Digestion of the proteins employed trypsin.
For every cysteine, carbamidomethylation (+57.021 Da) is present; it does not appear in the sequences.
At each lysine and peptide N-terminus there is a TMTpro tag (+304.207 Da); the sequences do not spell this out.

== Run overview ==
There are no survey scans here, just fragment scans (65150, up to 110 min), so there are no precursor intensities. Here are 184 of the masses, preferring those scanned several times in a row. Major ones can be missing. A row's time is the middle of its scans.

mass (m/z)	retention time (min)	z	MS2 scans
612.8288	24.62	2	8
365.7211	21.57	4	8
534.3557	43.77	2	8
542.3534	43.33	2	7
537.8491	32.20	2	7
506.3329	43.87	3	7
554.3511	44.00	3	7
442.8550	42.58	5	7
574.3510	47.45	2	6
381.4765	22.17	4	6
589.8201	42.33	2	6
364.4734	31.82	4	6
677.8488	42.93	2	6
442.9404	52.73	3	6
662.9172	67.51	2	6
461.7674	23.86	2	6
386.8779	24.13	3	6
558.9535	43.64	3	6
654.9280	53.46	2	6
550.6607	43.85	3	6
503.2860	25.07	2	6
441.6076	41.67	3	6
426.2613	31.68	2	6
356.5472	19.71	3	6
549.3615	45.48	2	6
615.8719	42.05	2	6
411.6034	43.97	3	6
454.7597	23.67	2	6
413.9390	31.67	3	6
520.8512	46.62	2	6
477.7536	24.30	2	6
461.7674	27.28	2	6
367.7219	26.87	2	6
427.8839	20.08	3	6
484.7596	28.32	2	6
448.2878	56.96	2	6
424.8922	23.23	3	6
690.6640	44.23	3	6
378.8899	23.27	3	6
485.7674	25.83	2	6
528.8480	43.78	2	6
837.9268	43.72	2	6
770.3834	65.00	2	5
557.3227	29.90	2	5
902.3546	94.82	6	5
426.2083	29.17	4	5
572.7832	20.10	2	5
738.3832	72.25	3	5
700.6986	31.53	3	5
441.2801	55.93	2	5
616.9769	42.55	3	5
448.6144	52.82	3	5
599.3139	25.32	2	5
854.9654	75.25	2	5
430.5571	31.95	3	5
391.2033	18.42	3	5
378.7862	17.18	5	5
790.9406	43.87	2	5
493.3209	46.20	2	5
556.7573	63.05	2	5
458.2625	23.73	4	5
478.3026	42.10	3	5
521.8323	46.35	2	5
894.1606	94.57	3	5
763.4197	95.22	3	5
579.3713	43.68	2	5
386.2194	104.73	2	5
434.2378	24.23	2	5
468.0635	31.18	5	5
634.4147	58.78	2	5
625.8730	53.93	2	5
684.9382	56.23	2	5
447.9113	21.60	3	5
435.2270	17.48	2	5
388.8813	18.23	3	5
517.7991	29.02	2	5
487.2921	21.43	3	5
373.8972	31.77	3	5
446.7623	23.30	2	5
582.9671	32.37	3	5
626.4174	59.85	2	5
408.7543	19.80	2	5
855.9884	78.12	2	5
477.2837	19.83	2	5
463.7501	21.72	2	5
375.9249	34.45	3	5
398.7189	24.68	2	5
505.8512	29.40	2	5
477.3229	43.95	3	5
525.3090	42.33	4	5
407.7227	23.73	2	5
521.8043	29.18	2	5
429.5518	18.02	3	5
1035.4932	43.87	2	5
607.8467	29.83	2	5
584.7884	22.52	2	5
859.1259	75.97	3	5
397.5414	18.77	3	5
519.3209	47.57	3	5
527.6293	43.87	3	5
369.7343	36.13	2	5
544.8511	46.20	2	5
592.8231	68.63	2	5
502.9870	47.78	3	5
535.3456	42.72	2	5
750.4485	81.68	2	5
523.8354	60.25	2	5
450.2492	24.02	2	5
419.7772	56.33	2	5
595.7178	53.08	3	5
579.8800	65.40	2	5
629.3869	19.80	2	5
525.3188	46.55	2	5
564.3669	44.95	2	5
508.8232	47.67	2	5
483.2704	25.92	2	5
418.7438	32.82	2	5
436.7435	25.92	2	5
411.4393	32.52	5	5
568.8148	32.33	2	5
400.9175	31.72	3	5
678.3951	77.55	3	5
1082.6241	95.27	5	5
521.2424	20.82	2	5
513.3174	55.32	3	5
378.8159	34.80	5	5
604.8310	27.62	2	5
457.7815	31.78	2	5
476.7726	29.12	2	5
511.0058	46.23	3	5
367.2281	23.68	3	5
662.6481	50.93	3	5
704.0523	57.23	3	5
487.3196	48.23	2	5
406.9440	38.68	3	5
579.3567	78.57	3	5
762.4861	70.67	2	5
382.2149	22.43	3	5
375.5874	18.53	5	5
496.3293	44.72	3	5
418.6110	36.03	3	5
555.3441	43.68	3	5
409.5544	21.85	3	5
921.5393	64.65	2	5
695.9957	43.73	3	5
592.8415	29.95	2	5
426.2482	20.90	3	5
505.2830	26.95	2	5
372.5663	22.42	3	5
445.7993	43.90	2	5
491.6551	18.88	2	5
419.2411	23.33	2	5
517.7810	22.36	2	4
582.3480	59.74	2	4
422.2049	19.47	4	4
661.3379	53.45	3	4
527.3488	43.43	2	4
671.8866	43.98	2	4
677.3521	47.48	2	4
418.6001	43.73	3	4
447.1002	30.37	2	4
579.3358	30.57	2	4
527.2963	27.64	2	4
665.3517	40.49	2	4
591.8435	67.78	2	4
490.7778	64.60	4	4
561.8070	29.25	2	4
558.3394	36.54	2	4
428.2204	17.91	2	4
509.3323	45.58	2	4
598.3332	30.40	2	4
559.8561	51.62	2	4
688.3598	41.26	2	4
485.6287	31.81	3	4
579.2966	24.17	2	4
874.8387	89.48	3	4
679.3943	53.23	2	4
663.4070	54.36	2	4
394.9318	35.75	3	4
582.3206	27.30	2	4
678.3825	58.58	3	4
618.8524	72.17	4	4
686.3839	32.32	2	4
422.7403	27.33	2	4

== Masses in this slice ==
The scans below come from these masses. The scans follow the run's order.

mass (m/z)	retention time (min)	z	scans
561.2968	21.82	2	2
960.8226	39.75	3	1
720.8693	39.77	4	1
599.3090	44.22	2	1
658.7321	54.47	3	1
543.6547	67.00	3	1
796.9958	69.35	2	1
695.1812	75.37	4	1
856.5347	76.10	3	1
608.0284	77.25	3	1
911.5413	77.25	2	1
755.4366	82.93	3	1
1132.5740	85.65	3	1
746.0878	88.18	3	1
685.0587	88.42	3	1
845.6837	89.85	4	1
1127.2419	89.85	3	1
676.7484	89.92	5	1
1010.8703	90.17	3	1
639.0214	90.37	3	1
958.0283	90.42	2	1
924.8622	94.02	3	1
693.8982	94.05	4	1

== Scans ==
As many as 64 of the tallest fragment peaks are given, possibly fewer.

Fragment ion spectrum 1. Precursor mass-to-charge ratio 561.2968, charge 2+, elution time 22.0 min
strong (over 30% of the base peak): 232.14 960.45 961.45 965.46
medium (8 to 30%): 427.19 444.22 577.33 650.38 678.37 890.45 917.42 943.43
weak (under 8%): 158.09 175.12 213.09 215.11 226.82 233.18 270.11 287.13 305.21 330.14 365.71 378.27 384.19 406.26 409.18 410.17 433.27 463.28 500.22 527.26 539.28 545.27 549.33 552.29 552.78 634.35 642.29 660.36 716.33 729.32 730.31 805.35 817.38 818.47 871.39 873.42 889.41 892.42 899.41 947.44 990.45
Suggested sequence: TGNTPDGR
Estimated probability: 0.99
Ions assigned:
y1-NH3	158.09
y1	175.12
int. PD	213.09
y2-NH3	215.11
y2	232.14
int. PDG	270.11
tag ion	305.21
y3-NH3	330.14
a1	378.27
b1	406.26
y4-NH3	427.19
y4	444.22
b2	463.28
y5-H2O	527.26
y5	545.27
a3	549.33
parent-H2O 2+	552.29
parent-NH3 2+	552.78
b3	577.33
y6-NH3	642.29
a4	650.38
b4-H2O	660.36
b4	678.37
y7	716.33
b6-NH3	873.42
b6	890.45

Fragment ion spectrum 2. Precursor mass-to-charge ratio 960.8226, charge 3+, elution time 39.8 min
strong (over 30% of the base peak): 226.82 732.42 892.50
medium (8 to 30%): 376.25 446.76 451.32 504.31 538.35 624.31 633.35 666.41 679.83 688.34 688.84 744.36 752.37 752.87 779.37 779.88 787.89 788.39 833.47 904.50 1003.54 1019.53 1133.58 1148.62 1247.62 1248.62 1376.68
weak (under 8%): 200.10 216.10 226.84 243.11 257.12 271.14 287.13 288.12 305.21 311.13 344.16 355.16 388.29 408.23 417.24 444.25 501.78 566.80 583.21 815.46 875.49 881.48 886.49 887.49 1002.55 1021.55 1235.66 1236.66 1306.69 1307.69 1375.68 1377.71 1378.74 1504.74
Suggested sequence: AQEVTADNNQQAASGAQPEQSK
Estimated probability: 0.99
Ions assigned:
int. QA	200.10
int. QS	216.10
int. NQ	243.11
int. QQ	257.12
int. QAA	271.14
int. AASG	287.13
int. TAD	288.12
tag ion	305.21
int. SGAQ	344.16
int. QPE	355.16
b1	376.25
y5 2+	446.76
y1	451.32
y6-H2O 2+	501.78
b2	504.31
y2	538.35
b3	633.35
y3	666.41
b4	732.42
b5-H2O	815.46
b5	833.47
b6-H2O	886.49
b6-H2O 13C	887.49
y5	892.50
b6	904.50
y6-H2O	1002.55
y6-NH3	1003.54
b7	1019.53
b8	1133.58
y8	1148.62
y9	1235.66
y9 13C	1236.66
b9	1247.62
b9 13C	1248.62
y10	1306.69
y10 13C	1307.69
b10	1375.68
b10 13C	1376.68

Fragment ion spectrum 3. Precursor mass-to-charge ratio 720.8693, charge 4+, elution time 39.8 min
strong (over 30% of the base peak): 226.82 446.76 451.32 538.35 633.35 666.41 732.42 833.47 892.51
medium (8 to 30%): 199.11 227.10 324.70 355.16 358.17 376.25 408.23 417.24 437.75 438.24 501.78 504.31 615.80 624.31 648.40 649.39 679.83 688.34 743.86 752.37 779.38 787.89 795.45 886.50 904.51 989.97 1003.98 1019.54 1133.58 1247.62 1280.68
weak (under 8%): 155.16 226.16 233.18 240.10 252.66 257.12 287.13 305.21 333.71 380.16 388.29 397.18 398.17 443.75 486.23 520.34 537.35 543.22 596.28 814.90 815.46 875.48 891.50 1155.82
The same neutral mass as scan 2, in a different charge state and at about the same time. The peaks in common include that scan's b7, b8, b9, y1, y2, y3, y5 and y5 2+.
Suggested sequence: AQEVTADNNQQAASGAQPEQSK
Estimated probability: 0.99
Ions assigned:
int. PE-CO	199.11
y1 2+	226.16
int. PE	227.10
int. QQ	257.12
int. AASG	287.13
tag ion	305.21
y3-H2O 2+	324.70
y3 2+	333.71
int. QPE	355.16
int. QAAS	358.17
b1	376.25
y5-H2O 2+	437.75
y5-NH3 2+	438.24
y5 2+	446.76
y1	451.32
y6-H2O 2+	501.78
b2	504.31
y2-H2O	520.34
y2	538.35
b3	633.35
y3-H2O	648.40
y3-NH3	649.39
y3	666.41
b4	732.42
y4	795.45
b5-H2O	815.46
b5	833.47
y5-NH3	875.48
b6-H2O	886.50
y5	892.51
b6	904.51
b7	1019.54
b8	1133.58
b9	1247.62

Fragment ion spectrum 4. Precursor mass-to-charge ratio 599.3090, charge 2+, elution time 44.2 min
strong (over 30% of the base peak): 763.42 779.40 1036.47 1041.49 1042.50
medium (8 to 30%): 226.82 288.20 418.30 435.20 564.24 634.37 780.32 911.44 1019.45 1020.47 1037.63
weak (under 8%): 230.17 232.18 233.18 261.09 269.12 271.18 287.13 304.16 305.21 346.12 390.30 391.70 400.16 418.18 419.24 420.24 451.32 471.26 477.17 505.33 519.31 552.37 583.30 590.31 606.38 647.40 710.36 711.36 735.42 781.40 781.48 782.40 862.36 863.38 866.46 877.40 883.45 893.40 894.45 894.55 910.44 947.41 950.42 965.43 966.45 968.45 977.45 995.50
Suggested sequence: ISEEMER
Estimated probability: 0.99
Ions assigned:
y2-NH3	287.13
y2	304.16
tag ion	305.21
int. SEE	346.12
a1	390.30
y3-NH3	418.18
b1	418.30
y3	435.20
int. SEEM	477.17
b2	505.33
y4	564.24
parent-H2O 2+	590.31
a3	606.38
b3	634.37
a4	735.42
b4	763.42
y6	780.32
a5	866.46
b5	894.45
Probably co-isolated: DYQAELR (2+), giving y2 288.20, b2 583.30, b3 711.36, y6 779.40, b4 782.40, b5 911.44

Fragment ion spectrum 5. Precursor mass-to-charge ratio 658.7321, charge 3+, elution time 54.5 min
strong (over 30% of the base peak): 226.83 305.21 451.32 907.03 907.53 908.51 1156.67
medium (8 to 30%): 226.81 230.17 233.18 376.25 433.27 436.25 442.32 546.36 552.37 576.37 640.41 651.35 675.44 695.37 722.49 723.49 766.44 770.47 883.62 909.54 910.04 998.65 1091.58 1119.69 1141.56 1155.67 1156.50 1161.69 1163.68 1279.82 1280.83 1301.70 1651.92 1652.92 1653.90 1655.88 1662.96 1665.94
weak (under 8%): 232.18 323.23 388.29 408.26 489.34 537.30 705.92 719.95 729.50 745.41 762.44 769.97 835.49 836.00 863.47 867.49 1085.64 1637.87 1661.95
Suggested sequence: MTSAPAIDKK
Estimated probability: 0.99
Ions assigned:
tag ion	305.21
a1	408.26
b1	436.25
y2 2+	442.32
y1	451.32
b2	537.30
y6 2+	640.41
b4	695.37
b9 2+	762.44
y9 2+	769.97
y9 2+ 13C	770.47
b6	863.47
y2	883.62
y3	998.65
b8	1091.58
y6	1279.82
y6 13C	1280.83

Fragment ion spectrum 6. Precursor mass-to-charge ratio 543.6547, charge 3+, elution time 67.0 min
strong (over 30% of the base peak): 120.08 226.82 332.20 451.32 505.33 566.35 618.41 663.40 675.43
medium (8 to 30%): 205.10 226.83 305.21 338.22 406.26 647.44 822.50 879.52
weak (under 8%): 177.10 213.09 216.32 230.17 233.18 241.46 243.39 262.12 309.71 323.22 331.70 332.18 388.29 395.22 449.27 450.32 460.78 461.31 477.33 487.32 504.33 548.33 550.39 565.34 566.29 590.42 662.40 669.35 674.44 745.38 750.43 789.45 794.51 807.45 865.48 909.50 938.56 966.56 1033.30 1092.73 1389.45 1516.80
Suggested sequence: TVIGFGSPN[Deamidated]K
Estimated probability: 0.99
Ions assigned:
imm. F	120.08
int. GF-CO	177.10
int. GF	205.10
int. PN[Deamidated]	213.09
int. GFG	262.12
tag ion	305.21
y3 2+	332.20
y5-H2O 2+	395.22
b1	406.26
y1	451.32
a2	477.33
b2-H2O	487.32
b2	505.33
y2-H2O	548.33
y2	566.35
a3	590.42
b3	618.41
a4	647.44
y3	663.40
b4	675.43
y4	750.43
y5-H2O	789.45
a5	794.51
y5	807.45
b5	822.50
b6	879.52
a7	938.56
b7	966.56

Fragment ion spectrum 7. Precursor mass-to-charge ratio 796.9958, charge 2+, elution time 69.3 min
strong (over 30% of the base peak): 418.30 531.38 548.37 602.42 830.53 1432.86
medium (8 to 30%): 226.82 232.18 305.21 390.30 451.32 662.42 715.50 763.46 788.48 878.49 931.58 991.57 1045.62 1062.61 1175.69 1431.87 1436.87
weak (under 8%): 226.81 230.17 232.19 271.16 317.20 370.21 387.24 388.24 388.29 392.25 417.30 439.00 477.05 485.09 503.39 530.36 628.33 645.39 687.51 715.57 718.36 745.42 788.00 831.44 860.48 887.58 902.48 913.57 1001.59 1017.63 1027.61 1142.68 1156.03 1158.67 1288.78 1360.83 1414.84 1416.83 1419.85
Suggested sequence: IIAIDTNPK
Estimated probability: 0.99
Ions assigned:
tag ion	305.21
a1	390.30
b1	418.30
y1	451.32
a2	503.39
y2-H2O	530.36
b2	531.38
y2	548.37
b3	602.42
y3-NH3	645.39
y3	662.42
a4	687.51
b4	715.50
y4	763.46
parent-H2O 2+	788.00
parent-NH3 2+	788.48
b5	830.53
y5-H2O	860.48
y5	878.49
b6-H2O	913.57
b6	931.58
y6	991.57
b7-H2O	1027.61
b7	1045.62
y7	1062.61
y8-NH3	1158.67
y8	1175.69

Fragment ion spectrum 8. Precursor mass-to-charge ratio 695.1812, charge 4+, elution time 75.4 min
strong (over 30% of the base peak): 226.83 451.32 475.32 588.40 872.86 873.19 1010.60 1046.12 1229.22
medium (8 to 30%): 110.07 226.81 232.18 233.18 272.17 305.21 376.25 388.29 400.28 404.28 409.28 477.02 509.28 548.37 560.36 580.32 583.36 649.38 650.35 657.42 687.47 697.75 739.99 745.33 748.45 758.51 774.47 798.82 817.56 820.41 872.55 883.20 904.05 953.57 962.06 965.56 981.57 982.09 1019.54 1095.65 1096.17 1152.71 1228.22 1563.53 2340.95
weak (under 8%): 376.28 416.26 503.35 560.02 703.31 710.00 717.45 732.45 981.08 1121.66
Suggested sequence: AVLVAGGVEAEKLDKLPR
Estimated probability: 0.99
Ions assigned:
y2	272.17
tag ion	305.21
b1	376.25
y4 2+	409.28
b2	475.32
y9 3+	560.02
y9 3+ 13C	560.36
b3	588.40
b4	687.47
y14 3+	697.75
b5	758.51
y4	817.56
b7	872.55
y10 2+	904.05
b14 2+	981.08
y12 2+	982.09
y13 2+	1010.60
y14 2+	1046.12
y15 2+	1095.65

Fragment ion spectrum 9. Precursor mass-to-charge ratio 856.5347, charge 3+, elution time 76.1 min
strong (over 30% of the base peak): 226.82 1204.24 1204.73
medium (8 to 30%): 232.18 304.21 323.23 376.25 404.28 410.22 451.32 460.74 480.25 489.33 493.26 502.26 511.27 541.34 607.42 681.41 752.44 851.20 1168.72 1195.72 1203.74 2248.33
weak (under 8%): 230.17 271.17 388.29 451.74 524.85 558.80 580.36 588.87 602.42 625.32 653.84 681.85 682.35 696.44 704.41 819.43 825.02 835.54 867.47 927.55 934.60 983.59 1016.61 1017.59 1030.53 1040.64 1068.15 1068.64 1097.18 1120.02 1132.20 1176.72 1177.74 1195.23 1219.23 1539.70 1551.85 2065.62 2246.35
Suggested sequence: ALLLKEDEIVIDRK
Estimated probability: 0.99
Ions assigned:
y2 2+	304.21
b1	376.25
y1	451.32
b2	489.33
y7-NH3 2+	580.36
y7 2+	588.87
b3	602.42
y2	607.42
b7 2+	696.44
b8-NH3 2+	752.44
y4	835.54
y5	934.60
y11 2+	983.59
y7	1176.72

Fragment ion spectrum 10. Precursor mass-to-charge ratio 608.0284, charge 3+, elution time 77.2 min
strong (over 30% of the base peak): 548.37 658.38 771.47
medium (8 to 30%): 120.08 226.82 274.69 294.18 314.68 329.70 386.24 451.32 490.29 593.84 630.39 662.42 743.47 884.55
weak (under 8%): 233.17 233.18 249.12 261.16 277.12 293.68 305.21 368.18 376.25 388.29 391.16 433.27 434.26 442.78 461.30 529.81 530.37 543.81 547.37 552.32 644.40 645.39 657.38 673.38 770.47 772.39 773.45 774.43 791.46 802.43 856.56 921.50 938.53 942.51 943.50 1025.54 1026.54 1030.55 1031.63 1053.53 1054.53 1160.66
Suggested sequence: AGGPALLFENPK
Estimated probability: 0.99
Ions assigned:
imm. F	120.08
int. LF-CO	233.17
int. FE-CO	249.12
int. LF	261.16
y2 2+	274.69
int. FE	277.12
tag ion	305.21
b1	376.25
int. FEN	391.16
b2	433.27
y1	451.32
b3	490.29
y2	548.37
a5	630.39
y3-H2O	644.40
y3-NH3	645.39
b5	658.38
y3	662.42
a6	743.47
b6	771.47
y4-H2O	773.45
y4-NH3	774.43
y4	791.46
a7	856.56
b7	884.55
y5-NH3	921.50
y5	938.53
b8	1031.63
b9	1160.66

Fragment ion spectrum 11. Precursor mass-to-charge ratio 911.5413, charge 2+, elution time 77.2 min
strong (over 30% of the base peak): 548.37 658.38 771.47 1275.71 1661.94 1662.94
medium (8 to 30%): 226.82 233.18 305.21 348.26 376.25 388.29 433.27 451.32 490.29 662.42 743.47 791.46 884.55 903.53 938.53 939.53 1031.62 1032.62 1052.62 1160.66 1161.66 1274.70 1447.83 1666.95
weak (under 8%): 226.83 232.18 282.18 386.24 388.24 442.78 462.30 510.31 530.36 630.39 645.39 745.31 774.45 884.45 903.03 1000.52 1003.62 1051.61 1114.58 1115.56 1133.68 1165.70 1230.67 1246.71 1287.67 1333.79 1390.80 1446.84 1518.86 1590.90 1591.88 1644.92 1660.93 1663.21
The same neutral mass as scan 10, in a different charge state and at about the same time. Recurring here: that scan's b7, b8, b9, y1, y2, y3, y4 and y5.
Suggested sequence: AGGPALLFENPK
Estimated probability: 0.99
Ions assigned:
int. PAL	282.18
tag ion	305.21
a1	348.26
b1	376.25
b2	433.27
y1	451.32
a3	462.30
b3	490.29
y2-H2O	530.36
y2	548.37
a5	630.39
y3-NH3	645.39
b5	658.38
y3	662.42
a6	743.47
b6	771.47
y4	791.46
b7	884.55
parent-NH3 2+	903.03
y5	938.53
a8	1003.62
b8	1031.62
b8 13C	1032.62
y6	1051.61
b9	1160.66
b9 13C	1161.66
a10	1246.71
b10	1274.70
y11	1446.84

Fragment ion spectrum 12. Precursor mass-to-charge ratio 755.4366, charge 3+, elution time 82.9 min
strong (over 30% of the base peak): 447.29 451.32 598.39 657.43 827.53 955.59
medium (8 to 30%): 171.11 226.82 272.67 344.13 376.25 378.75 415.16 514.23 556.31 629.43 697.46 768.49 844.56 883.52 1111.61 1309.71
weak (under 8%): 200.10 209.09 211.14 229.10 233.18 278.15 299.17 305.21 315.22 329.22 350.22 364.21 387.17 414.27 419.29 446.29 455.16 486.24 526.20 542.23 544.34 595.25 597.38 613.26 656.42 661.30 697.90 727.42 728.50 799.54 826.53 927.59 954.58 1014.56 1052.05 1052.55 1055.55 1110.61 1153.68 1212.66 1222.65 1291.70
Suggested sequence: AAPIVAQPTPMDAVFK
Estimated probability: 0.99
Ions assigned:
int. VA	171.11
int. AQ	200.10
int. PI	211.14
int. PM	229.10
int. VAQ	299.17
tag ion	305.21
int. PMD	344.13
b1	376.25
int. PMDA	415.16
a2	419.29
b2	447.29
y1	451.32
int. PMDAV	514.23
int. PTPMD	542.23
b3	544.34
y7 2+	556.31
y2	598.39
int. PTPMDA	613.26
a4	629.43
b4	657.43
int. PMDAVF	661.30
y3	697.46
y4	768.49
a6	799.54
b6	827.53
y5	883.52
a7	927.59
b7	955.59
y6	1014.56
y7	1111.61
b9	1153.68
y8	1212.66
y9-H2O	1291.70
y9	1309.71

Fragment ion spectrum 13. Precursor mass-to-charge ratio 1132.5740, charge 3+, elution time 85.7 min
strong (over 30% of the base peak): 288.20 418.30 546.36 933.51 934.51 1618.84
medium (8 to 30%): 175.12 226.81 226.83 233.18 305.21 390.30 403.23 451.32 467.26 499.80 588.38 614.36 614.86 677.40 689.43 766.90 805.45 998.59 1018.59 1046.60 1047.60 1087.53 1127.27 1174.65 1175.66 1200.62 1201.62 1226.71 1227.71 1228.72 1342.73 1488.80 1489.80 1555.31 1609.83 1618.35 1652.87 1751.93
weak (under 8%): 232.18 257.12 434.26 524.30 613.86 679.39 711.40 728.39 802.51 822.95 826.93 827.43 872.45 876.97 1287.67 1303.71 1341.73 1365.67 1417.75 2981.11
Suggested sequence: EFFGSSQLSQFM[Oxidation]DQTNPLSEITHK
Estimated probability: 0.90
Ions assigned:
tag ion	305.21
b1	434.26
y1	451.32
y2	588.38
y8 2+	614.86
y3	689.43
b3	728.39
y4	802.51
b5	872.45
y6	1018.59
b7	1087.53
b8	1200.62
b8 13C	1201.62
y8	1228.72
b9	1287.67
Probably co-isolated: LQMQQLQQNNIVYFDLDKYDIR (3+), giving y1 175.12, y2 288.20, y3 403.23, b2 546.36, b3 677.40, b4 805.45, b5 933.51, y5 998.59, b6 1046.60, b7 1174.65, y7 1226.71, y8 1341.73, y9 1488.80

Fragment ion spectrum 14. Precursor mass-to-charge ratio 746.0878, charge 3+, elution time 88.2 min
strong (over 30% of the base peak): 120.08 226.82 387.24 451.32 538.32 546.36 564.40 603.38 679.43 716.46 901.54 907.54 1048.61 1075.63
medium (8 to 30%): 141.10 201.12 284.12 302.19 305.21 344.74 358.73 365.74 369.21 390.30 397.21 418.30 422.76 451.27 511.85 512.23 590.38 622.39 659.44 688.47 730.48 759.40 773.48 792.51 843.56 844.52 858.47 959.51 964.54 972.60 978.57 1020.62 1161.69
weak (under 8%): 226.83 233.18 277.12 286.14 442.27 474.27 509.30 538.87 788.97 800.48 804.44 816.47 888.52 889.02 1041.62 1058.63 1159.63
Suggested sequence: GFIGIDGISLTVGEVTPTR
Estimated probability: 0.90
Ions assigned:
imm. F	120.08
tag ion	305.21
y4	474.27
b2	509.30
b3	622.39
y7	759.40
y8	858.47
y9	959.51
b7	964.54
y11	1159.63

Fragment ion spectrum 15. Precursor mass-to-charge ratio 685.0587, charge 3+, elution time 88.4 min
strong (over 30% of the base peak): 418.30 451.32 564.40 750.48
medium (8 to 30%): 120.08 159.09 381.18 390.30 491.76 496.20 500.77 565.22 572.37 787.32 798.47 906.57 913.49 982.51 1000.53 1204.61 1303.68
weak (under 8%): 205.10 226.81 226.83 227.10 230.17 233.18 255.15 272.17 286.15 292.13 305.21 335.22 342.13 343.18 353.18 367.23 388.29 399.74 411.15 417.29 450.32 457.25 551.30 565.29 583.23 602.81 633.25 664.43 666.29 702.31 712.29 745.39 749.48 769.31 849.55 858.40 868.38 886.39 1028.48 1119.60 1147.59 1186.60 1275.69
Suggested sequence: LPGPEDSFGVWLK
Estimated probability: 0.99
Ions assigned:
imm. F	120.08
imm. W	159.09
int. FG	205.10
int. PE	227.10
int. VW	286.15
int. SFG	292.13
tag ion	305.21
int. PED	342.13
int. GVW	343.18
y3-NH3 2+	367.23
int. PGPE	381.18
a1	390.30
b1	418.30
y1	451.32
int. PGPED	496.20
y2	564.40
b3	572.37
int. PGPEDS	583.23
int. PEDSFG	633.25
y3	750.48
b5	798.47
y4	849.55
y5	906.57
b6	913.49
b7-H2O	982.51
b7	1000.53
a8	1119.60
b8	1147.59
b9-H2O	1186.60
b9	1204.61
a10	1275.69
b10	1303.68

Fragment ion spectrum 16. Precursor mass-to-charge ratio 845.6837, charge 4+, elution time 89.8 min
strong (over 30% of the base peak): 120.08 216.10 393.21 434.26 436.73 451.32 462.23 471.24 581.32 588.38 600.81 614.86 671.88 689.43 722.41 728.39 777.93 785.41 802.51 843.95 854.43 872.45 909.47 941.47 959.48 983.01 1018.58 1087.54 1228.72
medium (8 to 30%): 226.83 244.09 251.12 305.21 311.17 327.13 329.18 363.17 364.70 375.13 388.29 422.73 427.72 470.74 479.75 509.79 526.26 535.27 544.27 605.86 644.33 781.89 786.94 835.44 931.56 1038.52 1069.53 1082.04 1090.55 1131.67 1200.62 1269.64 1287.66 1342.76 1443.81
Relative to scan 13, this peptide measures about 15.99 Da lighter. The peaks in common include scan 13's b9, y1, y2, y3, y4, y6, y8 and y8 2+.
Suggested sequence: EFFGSSQLSQFMDQTNPLSEITHK
Estimated probability: 0.99
Ions assigned:
imm. F	120.08
int. SQ	216.10
int. DQ	244.09
tag ion	305.21
int. SQL-H2O	311.17
int. SQL	329.18
int. SQF	363.17
int. MDQ	375.13
b1	434.26
y1	451.32
y6 2+	509.79
b2	581.32
y2	588.38
y8-H2O 2+	605.86
y8 2+	614.86
y9 2+	671.88
y3	689.43
y10 2+	722.41
b3	728.39
y11-NH3 2+	777.93
b4	785.41
y4	802.51
y12-NH3 2+	835.44
y12 2+	843.95
b5-H2O	854.43
b5	872.45
y13 2+	909.47
y5	931.56
b6-H2O	941.47
b6	959.48
y14 2+	983.01
y6	1018.58
y15-NH3 2+	1038.52
b7-H2O	1069.53
y16-NH3 2+	1082.04
b7	1087.54
y16 2+	1090.55
y7	1131.67
b8	1200.62
y8	1228.72
b9-H2O	1269.64
b9	1287.66
y9	1342.76
y10	1443.81

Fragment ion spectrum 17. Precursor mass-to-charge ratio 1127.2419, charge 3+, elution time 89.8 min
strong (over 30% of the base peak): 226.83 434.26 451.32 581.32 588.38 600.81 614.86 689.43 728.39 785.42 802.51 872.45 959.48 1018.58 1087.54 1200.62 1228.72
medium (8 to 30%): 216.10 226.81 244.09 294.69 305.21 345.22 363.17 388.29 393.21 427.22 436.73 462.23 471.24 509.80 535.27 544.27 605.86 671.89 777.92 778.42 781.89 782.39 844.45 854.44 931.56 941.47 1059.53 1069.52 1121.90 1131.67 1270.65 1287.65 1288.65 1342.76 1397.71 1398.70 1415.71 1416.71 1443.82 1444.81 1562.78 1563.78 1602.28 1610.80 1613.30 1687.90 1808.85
The same neutral mass as scan 16, at another charge and at about the same time. Recurring here: scan 16's y6, y6 2+, y7, y8, y8 2+, y9, y9 2+ and y10.
Suggested sequence: EFFGSSQLSQFMDQTNPLSEITHK
Estimated probability: 0.99
Ions assigned:
int. SQ	216.10
int. DQ	244.09
y2 2+	294.69
tag ion	305.21
y3 2+	345.22
int. SQF	363.17
int. PLSE	427.22
b1	434.26
y1	451.32
y6 2+	509.80
b2	581.32
y2	588.38
y8-H2O 2+	605.86
y8 2+	614.86
y9 2+	671.89
y3	689.43
b3	728.39
y11-NH3 2+	777.92
y11-NH3 2+ 13C	778.42
b4	785.42
y4	802.51
a5	844.45
b5-H2O	854.44
b5	872.45
y5	931.56
b6-H2O	941.47
b6	959.48
y6	1018.58
b7	1087.54
y7	1131.67
b8	1200.62
y8	1228.72
b9	1287.65
b9 13C	1288.65
y9	1342.76
b10-H2O	1397.71
b10-H2O 13C	1398.70
b10	1415.71
b10 13C	1416.71
y10	1443.82
b11	1562.78
b11 13C	1563.78
b13	1808.85

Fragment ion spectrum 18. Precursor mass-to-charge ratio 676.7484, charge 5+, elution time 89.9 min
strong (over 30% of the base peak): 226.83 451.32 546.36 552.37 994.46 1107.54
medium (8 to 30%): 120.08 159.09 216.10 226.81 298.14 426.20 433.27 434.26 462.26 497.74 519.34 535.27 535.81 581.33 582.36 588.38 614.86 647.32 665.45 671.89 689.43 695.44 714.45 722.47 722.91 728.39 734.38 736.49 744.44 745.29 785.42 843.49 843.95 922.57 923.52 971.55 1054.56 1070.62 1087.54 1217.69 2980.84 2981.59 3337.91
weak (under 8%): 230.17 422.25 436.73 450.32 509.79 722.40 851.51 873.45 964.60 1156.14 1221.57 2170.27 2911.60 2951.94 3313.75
The same neutral mass as scan 16, at another charge and at about the same time. The peaks in common include scan 16's y1, y2, y3, y6 2+, y8 2+, y9 2+, y10 2+ and y12 2+.
Suggested sequence: EFFGSSQLSQFMDQTNPLSEITHK
Estimated probability: 0.99
Ions assigned:
imm. F	120.08
b1	434.26
y1	451.32
y6 2+	509.79
b2	581.33
y2	588.38
y8 2+	614.86
y9 2+	671.89
y3	689.43
y10 2+	722.40
b3	728.39
b4	785.42
y12 2+	843.95
b7	1087.54
Probably co-isolated: QIPAEQVFPGAQGLLEGLTK (4+), giving b2 546.36, y2 552.37, y3 665.45, b4 714.45, y4 722.47, b5 843.49, y5 851.51, y6 964.60, b6 971.55, b7 1070.62, b8 1217.69

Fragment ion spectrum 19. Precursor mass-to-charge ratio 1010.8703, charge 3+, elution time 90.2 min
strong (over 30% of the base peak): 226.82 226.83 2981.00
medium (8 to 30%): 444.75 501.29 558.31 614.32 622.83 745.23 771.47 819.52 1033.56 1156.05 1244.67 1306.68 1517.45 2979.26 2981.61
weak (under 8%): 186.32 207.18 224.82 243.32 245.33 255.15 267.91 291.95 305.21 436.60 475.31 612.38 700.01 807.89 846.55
Suggested sequence: IGHFELNEPAAQISWFDTPLALTR
Estimated probability: 0.90
Ions assigned:
tag ion	305.21
b5 2+	444.75
b2	475.31
b6 2+	501.29
b7 2+	558.31
b3	612.38
b8-NH3 2+	614.32
b8 2+	622.83
y7	771.47
y9	1033.56
b8	1244.67
y11	1306.68

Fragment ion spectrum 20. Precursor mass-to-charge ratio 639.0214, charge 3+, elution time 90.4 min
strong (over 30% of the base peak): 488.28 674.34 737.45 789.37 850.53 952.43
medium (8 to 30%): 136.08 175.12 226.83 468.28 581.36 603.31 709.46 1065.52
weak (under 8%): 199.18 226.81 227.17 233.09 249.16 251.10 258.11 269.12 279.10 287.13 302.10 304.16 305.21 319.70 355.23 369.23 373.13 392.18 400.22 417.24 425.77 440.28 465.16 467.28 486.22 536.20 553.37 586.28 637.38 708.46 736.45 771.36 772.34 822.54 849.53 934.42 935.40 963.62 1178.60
Suggested sequence: YLGVLLYDADAIER
Estimated probability: 0.99
Ions assigned:
imm. Y	136.08
y1	175.12
int. LL-CO	199.18
int. LL	227.17
int. YD-CO	251.10
int. ADA	258.11
int. YD	279.10
y2-NH3	287.13
int. DAD	302.10
y2	304.16
tag ion	305.21
int. DADA	373.13
int. LYD	392.18
y3-NH3	400.22
y3	417.24
a1	440.28
int. YDAD	465.16
b1	468.28
y4	488.28
a2	553.37
b2	581.36
y5-NH3	586.28
y5	603.31
y6	674.34
a4	709.46
b4	737.45
y7-H2O	771.36
y7-NH3	772.34
y7	789.37
a5	822.54
b5	850.53
y8-H2O	934.42
y8-NH3	935.40
y8	952.43
b6	963.62
y9	1065.52
y10	1178.60

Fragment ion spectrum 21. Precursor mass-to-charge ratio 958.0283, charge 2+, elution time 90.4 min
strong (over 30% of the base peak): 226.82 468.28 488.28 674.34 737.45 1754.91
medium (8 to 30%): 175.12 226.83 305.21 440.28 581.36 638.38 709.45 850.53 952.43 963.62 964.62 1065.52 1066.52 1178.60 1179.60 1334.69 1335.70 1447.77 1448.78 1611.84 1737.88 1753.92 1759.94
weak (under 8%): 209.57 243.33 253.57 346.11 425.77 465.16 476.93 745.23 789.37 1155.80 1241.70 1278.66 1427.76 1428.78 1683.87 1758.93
Same neutral mass as scan 20, in a different charge state and at about the same time. Shared peaks include scan 20's b6, y1, y4, y6, y7, y8, y9 and y10.
Suggested sequence: YLGVLLYDADAIER
Estimated probability: 0.99
Ions assigned:
y1	175.12
tag ion	305.21
a1	440.28
int. YDAD	465.16
b1	468.28
y4	488.28
b2	581.36
b3	638.38
y6	674.34
a4	709.45
b4	737.45
y7	789.37
b5	850.53
y8	952.43
b6	963.62
b6 13C	964.62
y9	1065.52
y9 13C	1066.52
y10	1178.60
y10 13C	1179.60
b8	1241.70
y12	1334.69
b10	1427.76
b10 13C	1428.78
y13	1447.77

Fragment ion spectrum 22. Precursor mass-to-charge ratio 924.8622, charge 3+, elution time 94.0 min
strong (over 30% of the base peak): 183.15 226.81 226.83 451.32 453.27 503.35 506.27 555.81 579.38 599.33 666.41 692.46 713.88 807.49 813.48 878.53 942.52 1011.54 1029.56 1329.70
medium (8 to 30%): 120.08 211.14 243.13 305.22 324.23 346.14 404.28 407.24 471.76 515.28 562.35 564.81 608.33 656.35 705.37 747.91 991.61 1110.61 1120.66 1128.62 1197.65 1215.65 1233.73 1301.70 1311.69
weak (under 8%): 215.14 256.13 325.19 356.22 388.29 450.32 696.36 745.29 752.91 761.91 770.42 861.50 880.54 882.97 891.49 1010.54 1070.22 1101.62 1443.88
Suggested sequence: VVYFESVSNPILEIADLQK
Estimated probability: 0.99
Ions assigned:
imm. F	120.08
int. PI-CO	183.15
int. PI	211.14
int. LE-CO	215.14
int. LE	243.13
tag ion	305.22
int. PIL	324.23
int. NPI	325.19
int. ILE	356.22
b1	404.28
y1	451.32
int. PILE	453.27
b2	503.35
y2-NH3	562.35
y2	579.38
b3	666.41
y3	692.46
y4	807.49
b4	813.48
y5-NH3	861.50
y5	878.53
b5	942.52
y6	991.61
b6-H2O	1011.54
b6	1029.56
b7-H2O	1110.61
y7	1120.66
b7	1128.62
b8-H2O	1197.65
b8	1215.65
y8	1233.73
a9	1301.70
b9-H2O	1311.69
b9	1329.70
y10	1443.88

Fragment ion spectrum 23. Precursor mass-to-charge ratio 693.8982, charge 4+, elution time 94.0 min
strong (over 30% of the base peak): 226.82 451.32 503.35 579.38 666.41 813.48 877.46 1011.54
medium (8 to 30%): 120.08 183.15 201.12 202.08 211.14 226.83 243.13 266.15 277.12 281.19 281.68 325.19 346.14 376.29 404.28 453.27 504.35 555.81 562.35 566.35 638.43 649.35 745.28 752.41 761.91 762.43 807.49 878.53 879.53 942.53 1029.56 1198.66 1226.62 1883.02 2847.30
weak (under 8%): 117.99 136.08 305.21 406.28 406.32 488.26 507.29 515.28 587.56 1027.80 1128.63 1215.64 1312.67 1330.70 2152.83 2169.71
The same neutral mass as scan 22, at another charge and at about the same time. Shared peaks include that scan's b4, b5, b6, b7, y1, y2, y4 and y5.
Suggested sequence: VVYFESVSNPILEIADLQK
Estimated probability: 0.99
Ions assigned:
imm. F	120.08
imm. Y	136.08
int. PI-CO	183.15
int. SN	202.08
int. PI	211.14
int. LE	243.13
int. FE	277.12
y2-NH3 2+	281.68
tag ion	305.21
int. NPI	325.19
a1	376.29
b1	404.28
y1	451.32
int. PILE	453.27
b2	503.35
y2-NH3	562.35
int. PILEI	566.35
y2	579.38
a3	638.43
b3	666.41
y4	807.49
b4	813.48
y5	878.53
b5	942.53
b6-H2O	1011.54
b6	1029.56
b7	1128.63
b9-NH3	1312.67

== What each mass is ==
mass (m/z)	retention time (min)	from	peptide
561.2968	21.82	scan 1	TGNTPDGR
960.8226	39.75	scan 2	AQEVTADNNQQAASGAQPEQSK
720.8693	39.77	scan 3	AQEVTADNNQQAASGAQPEQSK
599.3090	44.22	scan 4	ISEEMER
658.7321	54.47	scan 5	MTSAPAIDKK
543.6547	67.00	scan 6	TVIGFGSPN[Deamidated]K
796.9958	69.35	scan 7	IIAIDTNPK
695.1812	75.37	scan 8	AVLVAGGVEAEKLDKLPR
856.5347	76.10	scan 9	ALLLKEDEIVIDRK
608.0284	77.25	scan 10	AGGPALLFENPK
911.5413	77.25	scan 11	AGGPALLFENPK
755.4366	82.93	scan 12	AAPIVAQPTPMDAVFK
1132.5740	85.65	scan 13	EFFGSSQLSQFM[Oxidation]DQTNPLSEITHK
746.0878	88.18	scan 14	GFIGIDGISLTVGEVTPTR
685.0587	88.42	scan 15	LPGPEDSFGVWLK
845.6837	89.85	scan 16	EFFGSSQLSQFMDQTNPLSEITHK
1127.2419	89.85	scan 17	EFFGSSQLSQFMDQTNPLSEITHK
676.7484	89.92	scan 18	EFFGSSQLSQFMDQTNPLSEITHK
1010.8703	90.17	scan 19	IGHFELNEPAAQISWFDTPLALTR
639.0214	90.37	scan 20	YLGVLLYDADAIER
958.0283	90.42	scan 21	YLGVLLYDADAIER
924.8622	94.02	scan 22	VVYFESVSNPILEIADLQK
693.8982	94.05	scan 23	VVYFESVSNPILEIADLQK